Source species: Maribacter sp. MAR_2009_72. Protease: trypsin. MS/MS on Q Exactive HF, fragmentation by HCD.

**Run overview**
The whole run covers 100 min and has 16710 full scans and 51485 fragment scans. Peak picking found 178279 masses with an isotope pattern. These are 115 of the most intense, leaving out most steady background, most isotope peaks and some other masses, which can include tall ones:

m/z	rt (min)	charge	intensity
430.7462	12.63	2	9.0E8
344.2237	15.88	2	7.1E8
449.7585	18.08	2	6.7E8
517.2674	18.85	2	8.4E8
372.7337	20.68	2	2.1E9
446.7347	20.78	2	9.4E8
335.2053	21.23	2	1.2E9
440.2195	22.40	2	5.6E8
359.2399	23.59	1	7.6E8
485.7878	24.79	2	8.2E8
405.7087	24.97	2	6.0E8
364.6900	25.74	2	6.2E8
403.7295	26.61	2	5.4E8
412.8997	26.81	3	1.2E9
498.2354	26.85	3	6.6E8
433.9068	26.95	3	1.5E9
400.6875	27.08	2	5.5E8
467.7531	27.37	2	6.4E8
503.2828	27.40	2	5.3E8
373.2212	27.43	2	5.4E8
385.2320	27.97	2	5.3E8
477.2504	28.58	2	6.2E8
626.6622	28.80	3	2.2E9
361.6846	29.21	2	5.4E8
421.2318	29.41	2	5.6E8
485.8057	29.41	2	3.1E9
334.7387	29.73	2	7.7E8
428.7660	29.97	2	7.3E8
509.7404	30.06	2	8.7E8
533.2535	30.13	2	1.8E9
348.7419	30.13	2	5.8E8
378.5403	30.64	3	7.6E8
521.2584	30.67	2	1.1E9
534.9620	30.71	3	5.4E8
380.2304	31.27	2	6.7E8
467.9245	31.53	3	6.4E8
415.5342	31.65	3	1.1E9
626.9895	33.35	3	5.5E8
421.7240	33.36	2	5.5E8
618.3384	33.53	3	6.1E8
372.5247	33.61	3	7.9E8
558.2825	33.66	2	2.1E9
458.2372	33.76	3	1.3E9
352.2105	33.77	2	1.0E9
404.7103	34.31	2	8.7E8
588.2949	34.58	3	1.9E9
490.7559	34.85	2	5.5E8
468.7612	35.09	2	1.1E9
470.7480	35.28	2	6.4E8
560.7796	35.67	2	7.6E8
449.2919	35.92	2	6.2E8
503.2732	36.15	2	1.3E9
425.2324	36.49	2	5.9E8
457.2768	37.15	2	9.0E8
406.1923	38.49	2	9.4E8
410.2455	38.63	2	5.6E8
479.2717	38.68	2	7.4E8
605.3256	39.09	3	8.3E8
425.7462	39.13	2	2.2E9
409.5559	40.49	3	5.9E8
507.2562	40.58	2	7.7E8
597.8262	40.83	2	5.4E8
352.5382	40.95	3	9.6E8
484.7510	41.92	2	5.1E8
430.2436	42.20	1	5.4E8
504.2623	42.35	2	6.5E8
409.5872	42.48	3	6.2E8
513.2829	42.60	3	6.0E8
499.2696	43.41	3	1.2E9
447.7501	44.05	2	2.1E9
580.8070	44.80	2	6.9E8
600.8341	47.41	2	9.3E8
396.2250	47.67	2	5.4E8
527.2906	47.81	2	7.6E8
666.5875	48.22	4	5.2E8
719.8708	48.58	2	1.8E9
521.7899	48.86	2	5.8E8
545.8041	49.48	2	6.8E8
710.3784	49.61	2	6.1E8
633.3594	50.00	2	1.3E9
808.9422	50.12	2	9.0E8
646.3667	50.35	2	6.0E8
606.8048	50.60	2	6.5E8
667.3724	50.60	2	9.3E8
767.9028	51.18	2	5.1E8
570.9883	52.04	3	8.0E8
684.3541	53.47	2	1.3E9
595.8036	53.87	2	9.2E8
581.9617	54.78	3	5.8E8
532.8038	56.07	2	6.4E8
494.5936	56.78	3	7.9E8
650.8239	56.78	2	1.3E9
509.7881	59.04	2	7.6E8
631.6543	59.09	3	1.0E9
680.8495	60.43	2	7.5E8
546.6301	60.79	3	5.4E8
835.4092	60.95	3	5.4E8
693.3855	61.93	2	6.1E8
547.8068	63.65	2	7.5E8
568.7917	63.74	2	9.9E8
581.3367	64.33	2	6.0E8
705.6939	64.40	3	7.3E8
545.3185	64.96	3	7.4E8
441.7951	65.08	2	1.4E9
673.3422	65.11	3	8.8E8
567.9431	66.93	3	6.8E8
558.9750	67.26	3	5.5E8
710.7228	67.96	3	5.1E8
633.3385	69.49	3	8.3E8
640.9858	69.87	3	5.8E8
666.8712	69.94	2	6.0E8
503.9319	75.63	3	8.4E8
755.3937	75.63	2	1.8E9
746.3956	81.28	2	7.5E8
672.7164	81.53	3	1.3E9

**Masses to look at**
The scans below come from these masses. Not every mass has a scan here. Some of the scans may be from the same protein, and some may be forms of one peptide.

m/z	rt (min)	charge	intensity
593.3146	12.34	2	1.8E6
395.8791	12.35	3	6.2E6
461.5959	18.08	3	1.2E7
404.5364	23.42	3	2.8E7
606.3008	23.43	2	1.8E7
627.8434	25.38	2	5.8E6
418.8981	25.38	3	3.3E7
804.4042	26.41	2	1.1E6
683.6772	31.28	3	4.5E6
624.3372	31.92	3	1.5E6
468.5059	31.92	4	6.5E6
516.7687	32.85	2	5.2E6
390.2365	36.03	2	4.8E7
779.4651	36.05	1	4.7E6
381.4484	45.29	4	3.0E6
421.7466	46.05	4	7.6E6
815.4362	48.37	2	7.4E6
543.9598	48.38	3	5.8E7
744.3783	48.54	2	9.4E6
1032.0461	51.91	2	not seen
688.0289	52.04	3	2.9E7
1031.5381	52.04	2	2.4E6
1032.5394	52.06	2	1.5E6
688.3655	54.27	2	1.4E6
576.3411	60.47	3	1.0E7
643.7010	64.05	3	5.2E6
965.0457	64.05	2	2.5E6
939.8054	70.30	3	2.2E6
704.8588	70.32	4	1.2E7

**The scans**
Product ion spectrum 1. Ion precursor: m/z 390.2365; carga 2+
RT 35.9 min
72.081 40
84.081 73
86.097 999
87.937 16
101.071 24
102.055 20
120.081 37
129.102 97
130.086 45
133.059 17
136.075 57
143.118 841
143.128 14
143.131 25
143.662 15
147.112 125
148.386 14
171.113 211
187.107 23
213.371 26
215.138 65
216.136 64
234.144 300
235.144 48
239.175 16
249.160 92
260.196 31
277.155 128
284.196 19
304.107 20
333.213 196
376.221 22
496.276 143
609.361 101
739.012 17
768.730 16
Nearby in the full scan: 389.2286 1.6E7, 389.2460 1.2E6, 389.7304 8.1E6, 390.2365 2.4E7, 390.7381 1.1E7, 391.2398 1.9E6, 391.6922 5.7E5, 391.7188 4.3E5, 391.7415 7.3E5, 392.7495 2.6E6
Top hit: GLLYVSK, probability 85%; or something unlisted, probability 15%
From: NADP-dependent 3-hydroxy acid dehydrogenase YdfG (SAMN05192545_3612, A0ABY0UYM1, Maribacter dokdonensis)
Assignments: {"V immonium": 72.081, "K-17 immonium": 84.081, "L/I immonium": 86.097, "y1-18": 129.102, "y1-17": 130.086, "Y immonium": 136.075, "a2": 143.118, "y1": 147.112, "b2": 171.113, "int(VS)": 187.107, "y2-18": 216.136, "y2": 234.144, "int(LY-28)": 249.160, "int(LY)": 277.155, "b3": 284.196, "y3": 333.213, "int(LYV)": 376.221, "y4": 496.276, "y5": 609.361}

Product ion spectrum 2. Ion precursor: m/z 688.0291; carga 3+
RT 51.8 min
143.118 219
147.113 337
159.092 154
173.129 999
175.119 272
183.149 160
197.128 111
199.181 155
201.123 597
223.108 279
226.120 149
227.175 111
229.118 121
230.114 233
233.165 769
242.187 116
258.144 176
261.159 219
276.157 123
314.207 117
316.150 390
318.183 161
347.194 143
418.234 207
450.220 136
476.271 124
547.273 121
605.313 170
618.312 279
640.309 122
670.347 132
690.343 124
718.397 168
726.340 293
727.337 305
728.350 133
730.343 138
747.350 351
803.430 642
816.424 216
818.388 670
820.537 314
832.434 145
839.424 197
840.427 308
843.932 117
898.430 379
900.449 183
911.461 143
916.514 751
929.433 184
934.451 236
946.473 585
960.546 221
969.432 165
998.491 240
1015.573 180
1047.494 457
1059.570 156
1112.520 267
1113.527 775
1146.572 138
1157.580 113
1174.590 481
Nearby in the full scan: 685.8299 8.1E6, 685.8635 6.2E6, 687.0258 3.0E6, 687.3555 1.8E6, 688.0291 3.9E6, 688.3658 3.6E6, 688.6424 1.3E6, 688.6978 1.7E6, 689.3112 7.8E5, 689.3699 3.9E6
Top hit: SYDKPVLIVTQAEAEAAEK, probability 99%
Assignments: {"y1": 147.113, "a2": 223.108, "y2-18": 258.144, "y2": 276.157, "int(IVT)": 314.207, "y3": 347.194, "y4": 418.234, "y5": 547.273, "y6": 618.312, "b6": 690.343, "y7": 747.350, "b7": 803.430, "y8": 818.388, "b8": 916.514, "y9-17": 929.433, "b9": 1015.573, "y10": 1047.494, "y11": 1146.572}

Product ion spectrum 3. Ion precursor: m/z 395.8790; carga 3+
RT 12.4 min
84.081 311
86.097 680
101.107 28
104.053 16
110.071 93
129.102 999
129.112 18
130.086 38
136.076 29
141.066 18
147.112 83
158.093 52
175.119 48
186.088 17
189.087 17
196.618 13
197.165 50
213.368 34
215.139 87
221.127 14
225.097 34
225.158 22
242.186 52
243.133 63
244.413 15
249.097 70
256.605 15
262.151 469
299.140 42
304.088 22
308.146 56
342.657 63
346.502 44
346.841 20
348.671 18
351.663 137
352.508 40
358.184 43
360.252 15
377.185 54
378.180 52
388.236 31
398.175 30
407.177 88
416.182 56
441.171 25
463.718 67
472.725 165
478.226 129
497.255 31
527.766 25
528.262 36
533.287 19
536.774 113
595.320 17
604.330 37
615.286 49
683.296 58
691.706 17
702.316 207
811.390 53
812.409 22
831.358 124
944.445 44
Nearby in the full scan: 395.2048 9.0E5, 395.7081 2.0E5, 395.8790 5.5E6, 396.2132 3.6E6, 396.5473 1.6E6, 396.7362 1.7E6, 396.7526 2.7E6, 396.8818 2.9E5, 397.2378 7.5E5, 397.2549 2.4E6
Top hit: IKIESHTDSR, probability 99%
From: WD40-like Beta Propeller Repeat (SAMN05192545_3392, A0ABY0UX57, Maribacter dokdonensis)
Assignments: {"K-17 immonium": 84.081, "L/I immonium": 86.097, "K immonium": 101.107, "H immonium": 110.071, "y1-17": 158.093, "y1": 175.119, "int(IE-28)": 215.139, "int(SH)": 225.097, "b2-17": 225.158, "b2": 242.186, "int(IE)": 243.133, "y2": 262.151, "y5-18(2+)": 299.140, "y5(2+)": 308.146, "y6-18(2+)": 342.657, "y6(2+)": 351.663, "y9(3+)": 358.184, "y7-18(2+)": 407.177, "y7(2+)": 416.182, "int(SHTD)": 441.171, "y8-18(2+)": 463.718, "y8(2+)": 472.725, "y4": 478.226, "b9-18(2+)": 497.255, "y9-18(2+)": 527.766, "y9-17(2+)": 528.262, "y9(2+)": 536.774, "y5": 615.286, "y6": 702.316, "y7": 831.358, "y8": 944.445}

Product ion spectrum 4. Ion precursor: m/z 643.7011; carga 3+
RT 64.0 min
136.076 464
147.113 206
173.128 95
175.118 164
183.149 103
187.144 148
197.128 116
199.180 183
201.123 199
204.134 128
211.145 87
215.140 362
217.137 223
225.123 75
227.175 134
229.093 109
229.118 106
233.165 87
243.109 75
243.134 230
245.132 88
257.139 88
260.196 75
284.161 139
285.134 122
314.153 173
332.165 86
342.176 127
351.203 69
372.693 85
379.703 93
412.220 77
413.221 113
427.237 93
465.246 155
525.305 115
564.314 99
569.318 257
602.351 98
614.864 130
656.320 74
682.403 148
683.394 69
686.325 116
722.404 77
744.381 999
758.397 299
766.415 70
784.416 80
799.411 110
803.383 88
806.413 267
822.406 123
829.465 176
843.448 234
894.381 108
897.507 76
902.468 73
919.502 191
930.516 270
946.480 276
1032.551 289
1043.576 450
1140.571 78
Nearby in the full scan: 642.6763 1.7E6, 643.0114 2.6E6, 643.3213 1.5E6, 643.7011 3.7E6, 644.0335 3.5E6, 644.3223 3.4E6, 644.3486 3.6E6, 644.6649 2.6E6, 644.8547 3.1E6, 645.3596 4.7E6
Top hit: LTSIAPGSGLLLNQVNFKG, probability 99%
Assignments: {"a2": 187.144, "b2-18": 197.128, "y2": 204.134, "b2": 215.140, "b3-18": 284.161, "y3": 351.203, "y4": 465.246, "y5": 564.314, "y14(2+)": 722.404, "b9-18": 766.415, "b9": 784.416, "y7": 806.413, "b10": 897.507, "y8-17": 902.468, "y8": 919.502}

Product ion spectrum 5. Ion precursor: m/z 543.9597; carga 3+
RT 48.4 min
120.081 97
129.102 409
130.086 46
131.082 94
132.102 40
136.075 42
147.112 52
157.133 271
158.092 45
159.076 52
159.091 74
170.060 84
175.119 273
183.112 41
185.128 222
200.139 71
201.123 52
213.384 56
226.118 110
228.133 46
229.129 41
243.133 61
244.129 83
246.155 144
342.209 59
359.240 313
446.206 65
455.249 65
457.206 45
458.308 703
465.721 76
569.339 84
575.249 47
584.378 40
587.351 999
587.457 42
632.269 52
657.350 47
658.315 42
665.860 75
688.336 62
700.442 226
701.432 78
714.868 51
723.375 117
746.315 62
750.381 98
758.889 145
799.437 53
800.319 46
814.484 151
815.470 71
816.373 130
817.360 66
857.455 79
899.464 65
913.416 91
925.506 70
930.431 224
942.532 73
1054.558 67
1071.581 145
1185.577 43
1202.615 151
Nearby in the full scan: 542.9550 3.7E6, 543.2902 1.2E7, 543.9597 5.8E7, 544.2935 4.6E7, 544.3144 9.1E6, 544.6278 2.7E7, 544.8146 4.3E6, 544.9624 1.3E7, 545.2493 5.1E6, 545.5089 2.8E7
Top hit: IADKMEQNLEVLAR, probability 99%
Assignments: {"a2": 157.133, "y1-17": 158.092, "y1": 175.119, "b2": 185.128, "int(NL-28)": 200.139, "int(NL)": 228.133, "y2-17": 229.129, "int(LE)": 243.133, "int(DK)": 244.129, "y2": 246.155, "y3-17": 342.209, "y3": 359.240, "int(ADKM)": 446.206, "b8-17(2+)": 457.206, "y4": 458.308, "b8(2+)": 465.721, "y5-18": 569.339, "y5": 587.351, "y11-17(2+)": 657.350, "y11(2+)": 665.860, "b6": 688.336, "y6": 700.442, "y12-17(2+)": 714.868, "y12(2+)": 723.375, "y13-17(2+)": 750.381, "y13(2+)": 758.889, "y7": 814.484, "b8-17": 913.416, "y8-17": 925.506, "b8": 930.431, "y8": 942.532, "y9-17": 1054.558, "y9": 1071.581, "y10-17": 1185.577, "y10": 1202.615}

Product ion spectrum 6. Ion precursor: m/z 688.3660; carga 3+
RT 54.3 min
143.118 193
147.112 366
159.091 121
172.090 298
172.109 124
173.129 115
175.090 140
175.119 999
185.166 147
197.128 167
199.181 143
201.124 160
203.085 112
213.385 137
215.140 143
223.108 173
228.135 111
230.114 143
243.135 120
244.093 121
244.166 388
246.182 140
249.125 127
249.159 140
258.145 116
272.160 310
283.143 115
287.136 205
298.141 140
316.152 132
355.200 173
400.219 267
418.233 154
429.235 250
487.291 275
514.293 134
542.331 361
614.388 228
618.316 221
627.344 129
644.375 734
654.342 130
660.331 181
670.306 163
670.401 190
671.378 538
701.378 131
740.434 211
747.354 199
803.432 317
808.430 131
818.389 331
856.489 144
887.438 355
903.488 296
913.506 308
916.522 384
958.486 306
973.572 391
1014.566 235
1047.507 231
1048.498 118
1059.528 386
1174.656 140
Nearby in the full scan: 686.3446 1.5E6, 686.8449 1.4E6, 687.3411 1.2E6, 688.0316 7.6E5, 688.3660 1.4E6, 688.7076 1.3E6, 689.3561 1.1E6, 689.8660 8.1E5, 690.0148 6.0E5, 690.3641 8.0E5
Top hit: SYDKPVLIVTQAEAEAAEK at M+1, probability 90%
Assignments: {"y1": 147.112, "a2": 223.108, "y2-18": 258.145, "b5-18(2+)": 287.136, "y4-18": 400.219, "y4": 418.233, "y6": 618.316, "y7": 747.354, "b7": 803.432, "y8": 818.389, "b8": 916.522, "b18(2+)": 958.486, "y10": 1047.507}

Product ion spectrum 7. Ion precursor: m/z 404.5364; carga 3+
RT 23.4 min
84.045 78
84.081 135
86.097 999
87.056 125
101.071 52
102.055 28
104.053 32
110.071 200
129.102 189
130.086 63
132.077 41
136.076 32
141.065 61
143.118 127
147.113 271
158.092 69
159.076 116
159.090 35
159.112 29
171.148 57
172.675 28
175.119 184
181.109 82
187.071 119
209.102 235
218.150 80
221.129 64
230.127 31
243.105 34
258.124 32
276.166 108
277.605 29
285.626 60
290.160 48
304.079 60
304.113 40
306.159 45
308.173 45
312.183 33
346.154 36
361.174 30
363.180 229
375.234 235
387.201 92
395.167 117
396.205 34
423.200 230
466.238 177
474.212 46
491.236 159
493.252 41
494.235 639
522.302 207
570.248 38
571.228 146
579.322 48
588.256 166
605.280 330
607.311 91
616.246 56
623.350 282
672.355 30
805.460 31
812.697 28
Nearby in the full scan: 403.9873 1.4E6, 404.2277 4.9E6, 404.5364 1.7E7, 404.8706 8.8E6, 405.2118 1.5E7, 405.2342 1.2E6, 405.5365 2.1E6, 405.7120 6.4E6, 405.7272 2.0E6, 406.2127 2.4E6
Top hit: HAVDAINQGMR, probability 99%
From: NADP-dependent 3-hydroxy acid dehydrogenase YdfG (SAMN05192545_3612, A0ABY0UYM1, Maribacter dokdonensis)
Assignments: {"Q-17 immonium": 84.045, "L/I immonium": 86.097, "N immonium": 87.056, "Q immonium": 101.071, "M immonium": 104.053, "H immonium": 110.071, "y1-17": 158.092, "int(DA-28)": 159.076, "y1": 175.119, "a2": 181.109, "int(DA)": 187.071, "b2": 209.102, "b3-18": 290.160, "y2": 306.159, "b3": 308.173, "y3-17": 346.154, "y3": 363.180, "b4": 423.200, "a5": 466.238, "y4-17": 474.212, "y4": 491.236, "y9-18(2+)": 493.252, "b5": 494.235, "a6": 579.322, "y5-17": 588.256, "y5": 605.280, "b6": 607.311}

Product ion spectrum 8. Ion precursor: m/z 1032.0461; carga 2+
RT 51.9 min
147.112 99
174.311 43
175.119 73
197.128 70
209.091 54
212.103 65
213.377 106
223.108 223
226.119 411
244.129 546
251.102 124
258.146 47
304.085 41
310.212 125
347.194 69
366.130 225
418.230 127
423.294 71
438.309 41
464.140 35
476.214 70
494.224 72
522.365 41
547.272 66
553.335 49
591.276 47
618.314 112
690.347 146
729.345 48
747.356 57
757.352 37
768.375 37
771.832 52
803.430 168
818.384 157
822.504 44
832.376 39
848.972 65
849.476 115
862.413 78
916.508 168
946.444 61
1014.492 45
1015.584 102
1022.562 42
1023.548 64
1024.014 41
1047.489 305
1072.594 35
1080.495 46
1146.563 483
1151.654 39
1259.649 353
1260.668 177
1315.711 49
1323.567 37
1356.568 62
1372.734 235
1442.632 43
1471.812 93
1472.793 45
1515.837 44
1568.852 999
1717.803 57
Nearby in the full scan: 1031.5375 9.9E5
Top hit: SYDKPVLIVTQAEAEAAEK at M+1, probability 99%
Assignments: {"y1": 147.112, "int(PV)": 197.128, "a2": 223.108, "int(DK)": 244.129, "b2": 251.102, "y2-18": 258.146, "int(PVL)": 310.212, "y3": 347.194, "b3": 366.130, "y4": 418.230, "int(PVLI)": 423.294, "int(KPVL)": 438.309, "b4-18": 476.214, "b4": 494.224, "int(PVLIV)": 522.365, "y5": 547.272, "b5": 591.276, "y6": 618.314, "b6": 690.347, "y7-18": 729.345, "y7": 747.356, "b7": 803.430, "y8": 818.384, "y16(2+)": 848.972, "y16(2+) isotope": 849.476, "b8": 916.508, "y9": 946.444, "b9": 1015.584, "y10": 1047.489, "y11": 1146.563, "y12": 1259.649, "b12": 1315.711, "y13": 1372.734, "y14": 1471.812, "y15": 1568.852}

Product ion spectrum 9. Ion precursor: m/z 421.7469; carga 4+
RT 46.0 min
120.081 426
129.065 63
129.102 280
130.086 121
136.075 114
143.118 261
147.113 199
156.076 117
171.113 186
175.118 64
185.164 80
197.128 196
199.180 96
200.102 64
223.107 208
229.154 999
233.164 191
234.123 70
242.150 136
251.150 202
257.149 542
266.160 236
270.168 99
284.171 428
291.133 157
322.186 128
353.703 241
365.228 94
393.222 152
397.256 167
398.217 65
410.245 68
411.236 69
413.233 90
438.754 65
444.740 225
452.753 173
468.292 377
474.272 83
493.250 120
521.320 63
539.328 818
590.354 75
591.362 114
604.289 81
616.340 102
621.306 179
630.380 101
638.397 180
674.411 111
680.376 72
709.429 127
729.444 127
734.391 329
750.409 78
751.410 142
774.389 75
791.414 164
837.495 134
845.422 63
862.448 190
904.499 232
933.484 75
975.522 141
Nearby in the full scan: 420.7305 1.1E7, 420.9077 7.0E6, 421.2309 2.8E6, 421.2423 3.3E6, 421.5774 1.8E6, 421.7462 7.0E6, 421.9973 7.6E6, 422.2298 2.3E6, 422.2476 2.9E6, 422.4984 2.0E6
Top hit: LQNHAGIIGAAVAALHK, probability 99%
Assignments: {"y1-18": 129.102, "y1-17": 130.086, "y1": 147.113, "int(GAA)": 200.102, "b2": 242.150, "y2-18": 266.160, "y5(2+)": 270.168, "y2": 284.171, "int(ALH)": 322.186, "int(AALH)": 393.222, "y3": 397.256, "b9(2+)": 452.753, "y4": 468.292, "b4": 493.250, "y5": 539.328, "b6-17": 604.289, "b6": 621.306, "y6": 638.397, "y7": 709.429, "b7": 734.391, "y9": 837.495, "b9": 904.499}

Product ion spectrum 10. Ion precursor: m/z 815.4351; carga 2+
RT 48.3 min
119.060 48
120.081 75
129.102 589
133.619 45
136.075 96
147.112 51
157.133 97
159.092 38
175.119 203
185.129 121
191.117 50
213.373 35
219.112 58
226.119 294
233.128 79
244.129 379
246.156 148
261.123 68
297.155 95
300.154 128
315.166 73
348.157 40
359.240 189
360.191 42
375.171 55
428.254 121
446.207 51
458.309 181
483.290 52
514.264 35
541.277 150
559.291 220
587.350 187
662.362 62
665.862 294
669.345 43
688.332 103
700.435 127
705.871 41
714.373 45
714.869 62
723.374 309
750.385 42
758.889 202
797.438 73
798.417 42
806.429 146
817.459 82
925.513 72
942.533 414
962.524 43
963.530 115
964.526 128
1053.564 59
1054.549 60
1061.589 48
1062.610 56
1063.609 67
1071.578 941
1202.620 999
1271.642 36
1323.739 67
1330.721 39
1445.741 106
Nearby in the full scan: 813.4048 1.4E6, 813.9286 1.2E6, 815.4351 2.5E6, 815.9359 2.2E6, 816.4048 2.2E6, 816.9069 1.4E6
The same neutral mass as scan 5, in a different charge state and at about the same time. The peaks in common include that scan's y5, y6, y8, y9, y10, y11(2+), y12(2+) and y13(2+).
Top hit: IADKMEQNLEVLAR, probability 99%
Assignments: {"a2": 157.133, "y1": 175.119, "b2": 185.129, "int(DK)": 244.129, "y2": 246.156, "b3": 300.154, "int(ADK)": 315.166, "y3": 359.240, "int(DKM)": 375.171, "b4": 428.254, "int(ADKM)": 446.207, "y4": 458.309, "b5-18": 541.277, "b5": 559.291, "y5": 587.350, "y11(2+)": 665.862, "b6": 688.332, "y6": 700.435, "y12-18(2+)": 714.373, "y12-18(2+) isotope": 714.869, "y12(2+)": 723.374, "y13-17(2+)": 750.385, "y13(2+)": 758.889, "prec-18(2+)": 806.429, "y8-17": 925.513, "y8": 942.533, "y9-18": 1053.564, "y9-17": 1054.549, "y9": 1071.578, "y10": 1202.620, "y11": 1330.721, "y12": 1445.741}

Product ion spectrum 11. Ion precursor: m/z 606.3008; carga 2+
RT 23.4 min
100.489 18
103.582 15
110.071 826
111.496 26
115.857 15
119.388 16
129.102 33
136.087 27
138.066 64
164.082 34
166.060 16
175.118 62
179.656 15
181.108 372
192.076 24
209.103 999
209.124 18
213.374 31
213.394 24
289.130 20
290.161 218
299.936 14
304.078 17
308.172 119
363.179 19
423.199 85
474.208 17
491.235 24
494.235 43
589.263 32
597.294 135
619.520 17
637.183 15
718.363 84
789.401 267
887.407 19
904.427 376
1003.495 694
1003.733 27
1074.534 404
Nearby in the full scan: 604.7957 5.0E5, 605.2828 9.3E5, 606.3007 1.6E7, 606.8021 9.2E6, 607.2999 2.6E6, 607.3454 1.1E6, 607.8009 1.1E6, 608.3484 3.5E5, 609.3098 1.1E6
Same neutral mass as scan 7, in a different charge state and at about the same time. Shared peaks include scan 7's b2, b3, b4, b5, y1, y3 and y4.
Top hit: HAVDAINQGMR, probability 99%
From: NADP-dependent 3-hydroxy acid dehydrogenase YdfG (SAMN05192545_3612, A0ABY0UYM1, Maribacter dokdonensis)
Assignments: {"H immonium": 110.071, "y1": 175.118, "a2": 181.108, "b2": 209.103, "y2-17": 289.130, "b3-18": 290.161, "b3": 308.172, "y3": 363.179, "b4": 423.199, "y4-17": 474.208, "y4": 491.235, "b5": 494.235, "prec-18(2+)": 597.294, "y6": 718.363, "y7": 789.401, "y8-17": 887.407, "y8": 904.427, "y9": 1003.495, "y10": 1074.534}

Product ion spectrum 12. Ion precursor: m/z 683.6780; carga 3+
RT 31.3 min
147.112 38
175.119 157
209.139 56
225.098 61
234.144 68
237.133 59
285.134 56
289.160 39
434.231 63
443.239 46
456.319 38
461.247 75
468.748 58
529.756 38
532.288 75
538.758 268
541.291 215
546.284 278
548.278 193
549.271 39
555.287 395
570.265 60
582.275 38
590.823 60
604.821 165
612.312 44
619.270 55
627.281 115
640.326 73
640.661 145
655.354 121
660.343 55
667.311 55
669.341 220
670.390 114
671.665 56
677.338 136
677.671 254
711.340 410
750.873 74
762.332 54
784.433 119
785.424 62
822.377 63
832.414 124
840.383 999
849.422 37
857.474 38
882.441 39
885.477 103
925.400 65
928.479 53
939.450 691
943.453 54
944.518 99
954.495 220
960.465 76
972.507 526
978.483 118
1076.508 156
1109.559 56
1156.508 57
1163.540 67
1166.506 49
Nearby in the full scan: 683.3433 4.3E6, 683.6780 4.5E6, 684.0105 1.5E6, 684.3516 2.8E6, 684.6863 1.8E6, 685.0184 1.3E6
Top hit: no peptide assigned

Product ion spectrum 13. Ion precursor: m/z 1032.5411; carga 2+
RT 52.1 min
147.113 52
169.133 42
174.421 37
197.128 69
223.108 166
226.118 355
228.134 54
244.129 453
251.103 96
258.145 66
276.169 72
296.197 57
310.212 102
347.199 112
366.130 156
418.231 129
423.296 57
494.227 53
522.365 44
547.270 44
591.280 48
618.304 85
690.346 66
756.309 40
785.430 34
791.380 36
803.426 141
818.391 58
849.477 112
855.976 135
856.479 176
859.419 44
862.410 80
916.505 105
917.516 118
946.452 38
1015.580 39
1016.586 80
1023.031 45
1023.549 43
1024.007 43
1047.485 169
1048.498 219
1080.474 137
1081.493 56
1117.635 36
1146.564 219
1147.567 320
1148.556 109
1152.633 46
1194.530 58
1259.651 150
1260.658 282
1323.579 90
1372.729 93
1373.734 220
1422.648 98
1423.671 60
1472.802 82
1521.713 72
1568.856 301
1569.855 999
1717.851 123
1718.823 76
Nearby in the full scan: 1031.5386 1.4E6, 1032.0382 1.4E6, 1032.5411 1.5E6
Top hit: SYDKPVLIVTQAEAEAAEK at M+2, probability 99%
Assignments: {"y1": 147.113, "a2": 223.108, "b2": 251.103, "y2-18": 258.145, "int(PVL)": 310.212, "y3": 347.199, "b3": 366.130, "y4": 418.231, "int(PVLI)": 423.296, "b4": 494.227, "int(PVLIV)": 522.365, "y5": 547.270, "b5": 591.280, "y6": 618.304, "b6": 690.346, "b7-18": 785.430, "b7": 803.426, "y8": 818.391, "b8": 916.505, "b8 isotope": 917.516, "y9": 946.452, "b9": 1015.580, "b9 isotope": 1016.586, "prec-17(2+)": 1023.031, "y10": 1047.485, "y11": 1146.564, "y11 isotope": 1147.567, "y12": 1259.651, "y12 isotope": 1260.658, "y13": 1372.729, "y13 isotope": 1373.734, "y15": 1568.856, "y15 isotope": 1569.855}

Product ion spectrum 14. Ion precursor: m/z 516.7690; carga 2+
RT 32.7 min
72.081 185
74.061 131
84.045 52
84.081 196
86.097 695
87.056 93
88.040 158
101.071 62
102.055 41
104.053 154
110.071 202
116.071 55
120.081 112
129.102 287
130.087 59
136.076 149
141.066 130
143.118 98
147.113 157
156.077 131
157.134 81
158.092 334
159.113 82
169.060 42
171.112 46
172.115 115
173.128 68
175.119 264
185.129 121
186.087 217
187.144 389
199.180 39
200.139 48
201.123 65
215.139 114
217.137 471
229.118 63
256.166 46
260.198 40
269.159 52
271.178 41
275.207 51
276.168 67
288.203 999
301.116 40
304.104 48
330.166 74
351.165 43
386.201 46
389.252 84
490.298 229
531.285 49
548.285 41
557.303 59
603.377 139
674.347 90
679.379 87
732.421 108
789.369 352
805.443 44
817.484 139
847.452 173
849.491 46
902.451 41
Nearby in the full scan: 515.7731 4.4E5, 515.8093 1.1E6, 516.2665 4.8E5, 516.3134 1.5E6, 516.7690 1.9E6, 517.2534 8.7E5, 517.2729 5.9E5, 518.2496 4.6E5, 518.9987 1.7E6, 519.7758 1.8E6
Top hit: NADELTITR, probability 99%
Assignments: {"T immonium": 74.061, "E-18 immonium": 84.045, "L/I immonium": 86.097, "a1": 87.056, "D immonium": 88.040, "E immonium": 102.055, "a2": 158.092, "b2-17": 169.060, "y1": 175.119, "b2": 186.087, "y2": 276.168, "b3": 301.116, "y3": 389.252, "y4": 490.298, "y5": 603.377, "y6": 732.421, "y7": 847.452}

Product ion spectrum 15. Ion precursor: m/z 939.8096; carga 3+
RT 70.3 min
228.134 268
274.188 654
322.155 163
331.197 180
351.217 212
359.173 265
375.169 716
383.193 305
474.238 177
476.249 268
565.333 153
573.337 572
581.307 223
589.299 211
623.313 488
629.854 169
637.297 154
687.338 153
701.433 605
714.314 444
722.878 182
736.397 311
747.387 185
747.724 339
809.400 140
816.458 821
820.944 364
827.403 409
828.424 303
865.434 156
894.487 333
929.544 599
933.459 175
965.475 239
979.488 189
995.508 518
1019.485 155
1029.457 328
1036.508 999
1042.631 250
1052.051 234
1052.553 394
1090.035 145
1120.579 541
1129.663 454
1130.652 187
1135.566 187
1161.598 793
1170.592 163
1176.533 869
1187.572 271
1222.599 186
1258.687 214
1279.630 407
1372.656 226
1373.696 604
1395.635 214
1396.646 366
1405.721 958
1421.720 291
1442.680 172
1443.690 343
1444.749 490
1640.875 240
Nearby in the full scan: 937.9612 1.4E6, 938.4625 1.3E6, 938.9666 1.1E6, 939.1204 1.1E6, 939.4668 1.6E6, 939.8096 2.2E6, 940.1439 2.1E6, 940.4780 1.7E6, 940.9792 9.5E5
Top hit: GGFESVHLSDFPVAN(+0.98)ESLIDKGLEVR at M+1, probability 90%
Assignments: {"y2": 274.188, "y6(2+)": 351.217, "int(PVAN(+0.98))": 383.193, "y10(2+)": 565.333, "y5": 573.337, "y11(2+)": 629.854, "b12(2+)": 637.297, "y6": 701.433, "b7": 714.314, "y13(2+)": 722.878, "b8-18": 809.400, "y7": 816.458, "y15(2+)": 820.944, "b8": 827.403, "y16(2+)": 894.487, "y8": 929.544, "prec-18(3+)": 933.459, "y18(2+)": 995.508, "b10": 1029.457, "y9": 1042.631, "y19(2+)": 1052.051, "y19(2+) isotope": 1052.553, "y20(2+)": 1120.579, "y10": 1129.663, "y21-17(2+)": 1161.598, "b11": 1176.533, "y11": 1258.687, "b13": 1372.656, "b14": 1443.690, "y13": 1444.749, "y15": 1640.875}

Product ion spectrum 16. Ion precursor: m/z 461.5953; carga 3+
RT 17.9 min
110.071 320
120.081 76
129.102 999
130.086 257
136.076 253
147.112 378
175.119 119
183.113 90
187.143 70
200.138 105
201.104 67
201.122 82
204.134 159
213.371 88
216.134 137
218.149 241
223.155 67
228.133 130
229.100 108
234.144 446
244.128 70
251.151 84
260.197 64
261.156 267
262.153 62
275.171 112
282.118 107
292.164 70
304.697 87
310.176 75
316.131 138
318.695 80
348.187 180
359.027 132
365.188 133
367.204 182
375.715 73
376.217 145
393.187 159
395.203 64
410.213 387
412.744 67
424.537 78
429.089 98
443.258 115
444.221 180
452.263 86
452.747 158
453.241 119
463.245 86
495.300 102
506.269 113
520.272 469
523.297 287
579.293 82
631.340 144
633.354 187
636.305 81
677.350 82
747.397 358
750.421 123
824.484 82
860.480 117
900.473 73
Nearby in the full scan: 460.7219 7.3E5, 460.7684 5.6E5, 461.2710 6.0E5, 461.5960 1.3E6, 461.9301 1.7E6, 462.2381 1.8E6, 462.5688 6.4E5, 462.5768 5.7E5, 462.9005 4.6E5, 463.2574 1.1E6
Top hit: KSGHIINIGSTAGK, probability 99%
From: NADP-dependent 3-hydroxy acid dehydrogenase YdfG (SAMN05192545_3612, A0ABY0UYM1, Maribacter dokdonensis)
Assignments: {"H immonium": 110.071, "y1-18": 129.102, "y1-17": 130.086, "y1": 147.112, "int(IN-28)": 200.138, "y2": 204.134, "b2": 216.134, "int(HI-28)": 223.155, "int(IN)": 228.133, "int(HI)": 251.151, "b5(2+)": 262.153, "y3": 275.171, "int(SGH)": 282.118, "b6(2+)": 318.695, "b7-17(2+)": 367.204, "b7(2+)": 375.715, "y4": 376.217, "b4-17": 393.187, "int(SGHI)": 395.203, "b4": 410.213, "y5": 463.245, "a5": 495.300, "b5-17": 506.269, "y6": 520.272, "b5": 523.297, "y7": 633.354, "y8": 747.397, "b7": 750.421, "y9": 860.480}

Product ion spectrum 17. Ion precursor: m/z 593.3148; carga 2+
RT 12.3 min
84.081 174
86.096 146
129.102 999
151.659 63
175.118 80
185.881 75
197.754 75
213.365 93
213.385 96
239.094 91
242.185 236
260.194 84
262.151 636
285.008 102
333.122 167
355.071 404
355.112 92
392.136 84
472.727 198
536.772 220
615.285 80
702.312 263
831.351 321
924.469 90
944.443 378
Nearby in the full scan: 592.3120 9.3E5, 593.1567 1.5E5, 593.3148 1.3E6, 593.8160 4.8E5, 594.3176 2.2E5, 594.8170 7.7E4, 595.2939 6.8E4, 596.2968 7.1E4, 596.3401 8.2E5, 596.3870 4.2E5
Same neutral mass as scan 3, at another charge and at about the same time. The peaks in common include scan 3's y1, y2, y5, y6, y7, y8, y8(2+) and y9(2+).
Top hit: IKIESHTDSR, probability 99%
From: WD40-like Beta Propeller Repeat (SAMN05192545_3392, A0ABY0UX57, Maribacter dokdonensis)
Assignments: {"K-17 immonium": 84.081, "L/I immonium": 86.096, "y1": 175.118, "b2": 242.185, "y2": 262.151, "y8(2+)": 472.727, "y9(2+)": 536.772, "y5": 615.285, "y6": 702.312, "y7": 831.351, "b8": 924.469, "y8": 944.443}

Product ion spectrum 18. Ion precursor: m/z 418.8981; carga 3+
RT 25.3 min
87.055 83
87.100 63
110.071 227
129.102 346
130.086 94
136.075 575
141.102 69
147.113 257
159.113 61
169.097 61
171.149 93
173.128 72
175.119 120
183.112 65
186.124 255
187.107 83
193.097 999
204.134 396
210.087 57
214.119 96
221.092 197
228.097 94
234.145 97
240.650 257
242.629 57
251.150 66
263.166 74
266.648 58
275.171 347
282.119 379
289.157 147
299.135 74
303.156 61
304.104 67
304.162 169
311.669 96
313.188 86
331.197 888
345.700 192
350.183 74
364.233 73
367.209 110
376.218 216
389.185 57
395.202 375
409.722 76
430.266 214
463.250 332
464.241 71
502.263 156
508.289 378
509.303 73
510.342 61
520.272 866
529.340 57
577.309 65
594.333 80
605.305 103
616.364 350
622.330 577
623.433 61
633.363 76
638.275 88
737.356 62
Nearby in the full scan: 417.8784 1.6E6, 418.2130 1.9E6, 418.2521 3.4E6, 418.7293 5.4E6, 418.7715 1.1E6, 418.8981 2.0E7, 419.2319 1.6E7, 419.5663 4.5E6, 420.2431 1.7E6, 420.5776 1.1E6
Relative to scan 16, the neutral mass is about 128.09 Da lighter. The peaks in common include that scan's y1, y2, y3, y4, y5 and y6. Moved by the same mass, divided by the ion's charge: that scan's b4 to 282.119 (b3 here), b5 to 395.202 (b4 here), b7 to 622.330 (b6 here), b7(2+) to 311.669 (b6(2+) here).
Top hit: SGHIINIGSTAGK, probability 99%
From: NADP-dependent 3-hydroxy acid dehydrogenase YdfG (SAMN05192545_3612, A0ABY0UYM1, Maribacter dokdonensis)
Assignments: {"N immonium": 87.055, "H immonium": 110.071, "y1-18": 129.102, "y1-17": 130.086, "y1": 147.113, "y2-18": 186.124, "y2-17": 187.107, "y2": 204.134, "int(HI)": 251.150, "y3": 275.171, "b3": 282.119, "b6-17(2+)": 303.156, "b6(2+)": 311.669, "int(HII)": 364.233, "a4": 367.209, "y4": 376.218, "b4": 395.202, "y5": 463.250, "y6-18": 502.263, "b5": 508.289, "y6": 520.272, "a6": 594.333, "b6-17": 605.305, "b6": 622.330}

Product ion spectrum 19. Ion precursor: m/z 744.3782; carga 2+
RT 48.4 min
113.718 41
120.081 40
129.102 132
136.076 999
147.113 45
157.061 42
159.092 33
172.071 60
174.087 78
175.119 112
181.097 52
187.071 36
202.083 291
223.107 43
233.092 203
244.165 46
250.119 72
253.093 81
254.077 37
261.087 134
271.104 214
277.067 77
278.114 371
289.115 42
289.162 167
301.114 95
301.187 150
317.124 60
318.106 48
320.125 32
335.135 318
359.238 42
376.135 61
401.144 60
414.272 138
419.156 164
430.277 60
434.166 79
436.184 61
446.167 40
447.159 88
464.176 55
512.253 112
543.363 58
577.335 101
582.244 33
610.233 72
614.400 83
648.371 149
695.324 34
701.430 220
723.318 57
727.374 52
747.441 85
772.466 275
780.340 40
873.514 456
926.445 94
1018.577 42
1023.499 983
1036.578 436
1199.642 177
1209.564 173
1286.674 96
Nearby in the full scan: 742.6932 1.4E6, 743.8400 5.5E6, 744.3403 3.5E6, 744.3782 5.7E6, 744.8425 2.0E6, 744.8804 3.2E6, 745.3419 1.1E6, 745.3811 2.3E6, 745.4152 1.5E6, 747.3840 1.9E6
Top hit: NSSYYTASALAAIR, probability 99%
Assignments: {"Y immonium": 136.076, "a2": 174.087, "y1": 175.119, "b2": 202.083, "b3-18": 271.104, "b3": 289.115, "y3": 359.238, "y4": 430.277, "b4-18": 434.166, "y5": 543.363, "y6": 614.400, "y7": 701.430, "y8": 772.466, "y9": 873.514, "y10": 1036.578, "y11": 1199.642, "y12": 1286.674}

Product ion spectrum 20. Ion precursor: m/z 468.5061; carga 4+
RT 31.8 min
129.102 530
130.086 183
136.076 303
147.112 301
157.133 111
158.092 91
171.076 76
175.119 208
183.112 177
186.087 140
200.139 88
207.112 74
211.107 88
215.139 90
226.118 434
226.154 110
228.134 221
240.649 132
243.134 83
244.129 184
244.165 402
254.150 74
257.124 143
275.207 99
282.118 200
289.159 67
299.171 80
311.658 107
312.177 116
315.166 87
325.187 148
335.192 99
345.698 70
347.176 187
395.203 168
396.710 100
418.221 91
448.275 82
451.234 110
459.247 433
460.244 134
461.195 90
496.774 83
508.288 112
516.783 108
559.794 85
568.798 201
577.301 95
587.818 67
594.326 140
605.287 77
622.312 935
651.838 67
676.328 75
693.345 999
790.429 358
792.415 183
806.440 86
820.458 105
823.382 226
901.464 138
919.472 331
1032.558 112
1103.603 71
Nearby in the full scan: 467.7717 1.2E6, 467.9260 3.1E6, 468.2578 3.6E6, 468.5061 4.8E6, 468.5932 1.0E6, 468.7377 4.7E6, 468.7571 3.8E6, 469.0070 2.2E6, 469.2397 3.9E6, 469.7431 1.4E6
Against scan 18, this peptide measures about 616.32 Da heavier. Recurring here: that scan's b3, b4, b5 and y1. Moved by the same mass: that scan's y2 to 820.458 (y7 here).
Top hit: SGHIINIGSTAGKEVYPK, probability 90%
From: NADP-dependent 3-hydroxy acid dehydrogenase YdfG (SAMN05192545_3612, A0ABY0UYM1, Maribacter dokdonensis)
Assignments: {"y1-18": 129.102, "y1-17": 130.086, "Y immonium": 136.076, "y1": 147.112, "y2-18": 226.154, "y2": 244.165, "b3": 282.118, "b4": 395.203, "y9(2+)": 496.774, "b5": 508.288, "y11-18(2+)": 559.794, "y11(2+)": 568.798, "y7": 820.458}
Probably mixed in: LNAAIEGTDLEKK [z=3] - b2 228.134, y2 275.207, b3 299.171, y7 790.429, y8 919.472, y9 1032.558

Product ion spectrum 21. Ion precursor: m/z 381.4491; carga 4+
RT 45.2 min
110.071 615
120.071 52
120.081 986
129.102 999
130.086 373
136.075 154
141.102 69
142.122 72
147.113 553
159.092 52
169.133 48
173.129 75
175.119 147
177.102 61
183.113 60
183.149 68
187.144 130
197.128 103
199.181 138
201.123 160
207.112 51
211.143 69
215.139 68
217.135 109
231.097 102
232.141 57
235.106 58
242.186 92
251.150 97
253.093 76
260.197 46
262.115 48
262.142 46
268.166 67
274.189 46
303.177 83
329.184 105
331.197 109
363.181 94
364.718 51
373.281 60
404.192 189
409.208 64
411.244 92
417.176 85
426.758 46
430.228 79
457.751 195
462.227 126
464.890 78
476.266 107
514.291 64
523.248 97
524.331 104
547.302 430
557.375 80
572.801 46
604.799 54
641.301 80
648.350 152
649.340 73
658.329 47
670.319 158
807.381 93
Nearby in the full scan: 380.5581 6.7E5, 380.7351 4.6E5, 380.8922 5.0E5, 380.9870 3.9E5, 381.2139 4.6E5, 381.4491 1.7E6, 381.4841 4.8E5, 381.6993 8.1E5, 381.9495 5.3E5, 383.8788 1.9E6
Top hit: LKTEMIHFNFDK, probability 99%
From: WD40-like Beta Propeller Repeat (SAMN05192545_3392, A0ABY0UX57, Maribacter dokdonensis)
Assignments: {"H immonium": 110.071, "F immonium": 120.081, "y1-18": 129.102, "y1-17": 130.086, "y1": 147.113, "b2": 242.186, "y2": 262.142, "y6(2+)": 404.192, "y3": 409.208, "y4": 523.248, "y10(2+)": 641.301, "y5": 670.319, "y6": 807.381}

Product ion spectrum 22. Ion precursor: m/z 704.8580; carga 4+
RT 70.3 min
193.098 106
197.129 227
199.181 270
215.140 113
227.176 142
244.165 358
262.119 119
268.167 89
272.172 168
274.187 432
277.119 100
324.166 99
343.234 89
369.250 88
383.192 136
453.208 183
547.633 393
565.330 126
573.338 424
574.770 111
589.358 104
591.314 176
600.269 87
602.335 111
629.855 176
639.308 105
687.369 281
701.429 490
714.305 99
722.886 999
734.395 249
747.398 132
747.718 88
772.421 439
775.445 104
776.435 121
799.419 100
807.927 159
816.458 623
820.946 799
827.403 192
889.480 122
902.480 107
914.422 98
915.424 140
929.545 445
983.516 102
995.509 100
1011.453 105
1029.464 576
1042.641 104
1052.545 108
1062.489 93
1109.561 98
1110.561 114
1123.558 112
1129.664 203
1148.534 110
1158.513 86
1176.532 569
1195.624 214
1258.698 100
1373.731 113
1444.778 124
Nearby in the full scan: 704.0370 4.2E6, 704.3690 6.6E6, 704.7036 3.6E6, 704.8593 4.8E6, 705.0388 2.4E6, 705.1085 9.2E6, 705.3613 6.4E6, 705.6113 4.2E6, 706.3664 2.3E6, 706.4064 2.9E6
Top hit: GGFESVHLSDFPVAN(+0.98)ESLIDKGLEVR, probability 99%
Assignments: {"int(PV)": 197.129, "int(LI-28)": 199.181, "int(LI)": 227.176, "b3": 262.119, "int(PVA)": 268.167, "y2": 274.187, "int(FE)": 277.119, "int(SVH)": 324.166, "int(PVAN(+0.98))": 383.192, "int(ESVH)": 453.208, "y15(3+)": 547.633, "y10(2+)": 565.330, "y5": 573.338, "y11(2+)": 629.855, "y12(2+)": 687.369, "y6": 701.429, "y13(2+)": 722.886, "y20(3+)": 747.398, "y14(2+)": 772.421, "y7": 816.458, "y15(2+)": 820.946, "b8": 827.403, "y8": 929.545, "y18(2+)": 995.509, "b10-18": 1011.453, "b10": 1029.464, "y10": 1129.664, "a11": 1148.534, "b11-18": 1158.513, "b11": 1176.532, "y11": 1258.698, "y12": 1373.731, "y13": 1444.778}

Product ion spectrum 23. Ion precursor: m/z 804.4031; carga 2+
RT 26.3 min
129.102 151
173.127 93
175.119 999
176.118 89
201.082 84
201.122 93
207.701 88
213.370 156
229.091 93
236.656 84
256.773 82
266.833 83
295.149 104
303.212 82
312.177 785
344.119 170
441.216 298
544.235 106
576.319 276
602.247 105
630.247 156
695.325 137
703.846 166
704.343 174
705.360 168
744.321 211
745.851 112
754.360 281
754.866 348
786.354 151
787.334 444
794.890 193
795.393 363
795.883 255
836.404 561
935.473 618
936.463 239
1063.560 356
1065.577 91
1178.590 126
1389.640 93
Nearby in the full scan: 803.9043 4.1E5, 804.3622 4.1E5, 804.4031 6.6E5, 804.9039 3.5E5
Top hit: not identified

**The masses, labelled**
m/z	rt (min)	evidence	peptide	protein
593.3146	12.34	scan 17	IKIESHTDSR	WD40-like Beta Propeller Repeat (A0ABY0UX57)
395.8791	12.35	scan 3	IKIESHTDSR	WD40-like Beta Propeller Repeat (A0ABY0UX57)
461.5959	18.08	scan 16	KSGHIINIGSTAGK	NADP-dependent 3-hydroxy acid dehydrogenase YdfG (A0ABY0UYM1)
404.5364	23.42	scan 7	HAVDAINQGMR	NADP-dependent 3-hydroxy acid dehydrogenase YdfG (A0ABY0UYM1)
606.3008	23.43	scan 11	HAVDAINQGMR	NADP-dependent 3-hydroxy acid dehydrogenase YdfG (A0ABY0UYM1)
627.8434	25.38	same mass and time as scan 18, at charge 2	SGHIINIGSTAGK	NADP-dependent 3-hydroxy acid dehydrogenase YdfG (A0ABY0UYM1)
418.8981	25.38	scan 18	SGHIINIGSTAGK	NADP-dependent 3-hydroxy acid dehydrogenase YdfG (A0ABY0UYM1)
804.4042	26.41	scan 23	unassigned	-
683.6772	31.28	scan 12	unassigned	-
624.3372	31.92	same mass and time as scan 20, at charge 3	SGHIINIGSTAGKEVYPK	NADP-dependent 3-hydroxy acid dehydrogenase YdfG (A0ABY0UYM1)
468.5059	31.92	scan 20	SGHIINIGSTAGKEVYPK	NADP-dependent 3-hydroxy acid dehydrogenase YdfG (A0ABY0UYM1)
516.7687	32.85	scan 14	NADELTITR	-
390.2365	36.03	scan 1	GLLYVSK	NADP-dependent 3-hydroxy acid dehydrogenase YdfG (A0ABY0UYM1)
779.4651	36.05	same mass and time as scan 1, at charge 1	GLLYVSK	NADP-dependent 3-hydroxy acid dehydrogenase YdfG (A0ABY0UYM1)
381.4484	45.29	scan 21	LKTEMIHFNFDK	WD40-like Beta Propeller Repeat (A0ABY0UX57)
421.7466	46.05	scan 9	LQNHAGIIGAAVAALHK	-
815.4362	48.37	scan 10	IADKMEQNLEVLAR	-
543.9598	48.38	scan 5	IADKMEQNLEVLAR	-
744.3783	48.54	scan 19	NSSYYTASALAAIR	-
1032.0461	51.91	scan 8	SYDKPVLIVTQAEAEAAEK at M+1	-
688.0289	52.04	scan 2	SYDKPVLIVTQAEAEAAEK	-
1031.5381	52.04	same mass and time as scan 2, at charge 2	SYDKPVLIVTQAEAEAAEK	-
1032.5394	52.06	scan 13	SYDKPVLIVTQAEAEAAEK at M+2	-
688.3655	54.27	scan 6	SYDKPVLIVTQAEAEAAEK at M+1	-
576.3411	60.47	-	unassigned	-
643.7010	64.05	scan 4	LTSIAPGSGLLLNQVNFKG	-
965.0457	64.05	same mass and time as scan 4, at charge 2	LTSIAPGSGLLLNQVNFKG	-
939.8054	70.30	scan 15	GGFESVHLSDFPVAN(+0.98)ESLIDKGLEVR at M+1	-
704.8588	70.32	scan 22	GGFESVHLSDFPVAN(+0.98)ESLIDKGLEVR	-

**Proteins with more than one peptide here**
- Scans 1, 7, 11, 16, 18 and 20: 5 peptides of NADP-dependent 3-hydroxy acid dehydrogenase YdfG (SAMN05192545_3612, A0ABY0UYM1, Maribacter dokdonensis). These scans cover residues 113-119, 129-147 and 156-166 of its 250 residues.
- Scans 3, 17 and 21: 2 peptides of WD40-like Beta Propeller Repeat (SAMN05192545_3392, A0ABY0UX57, Maribacter dokdonensis). These scans cover residues 695-706 and 732-741 of its 811 residues.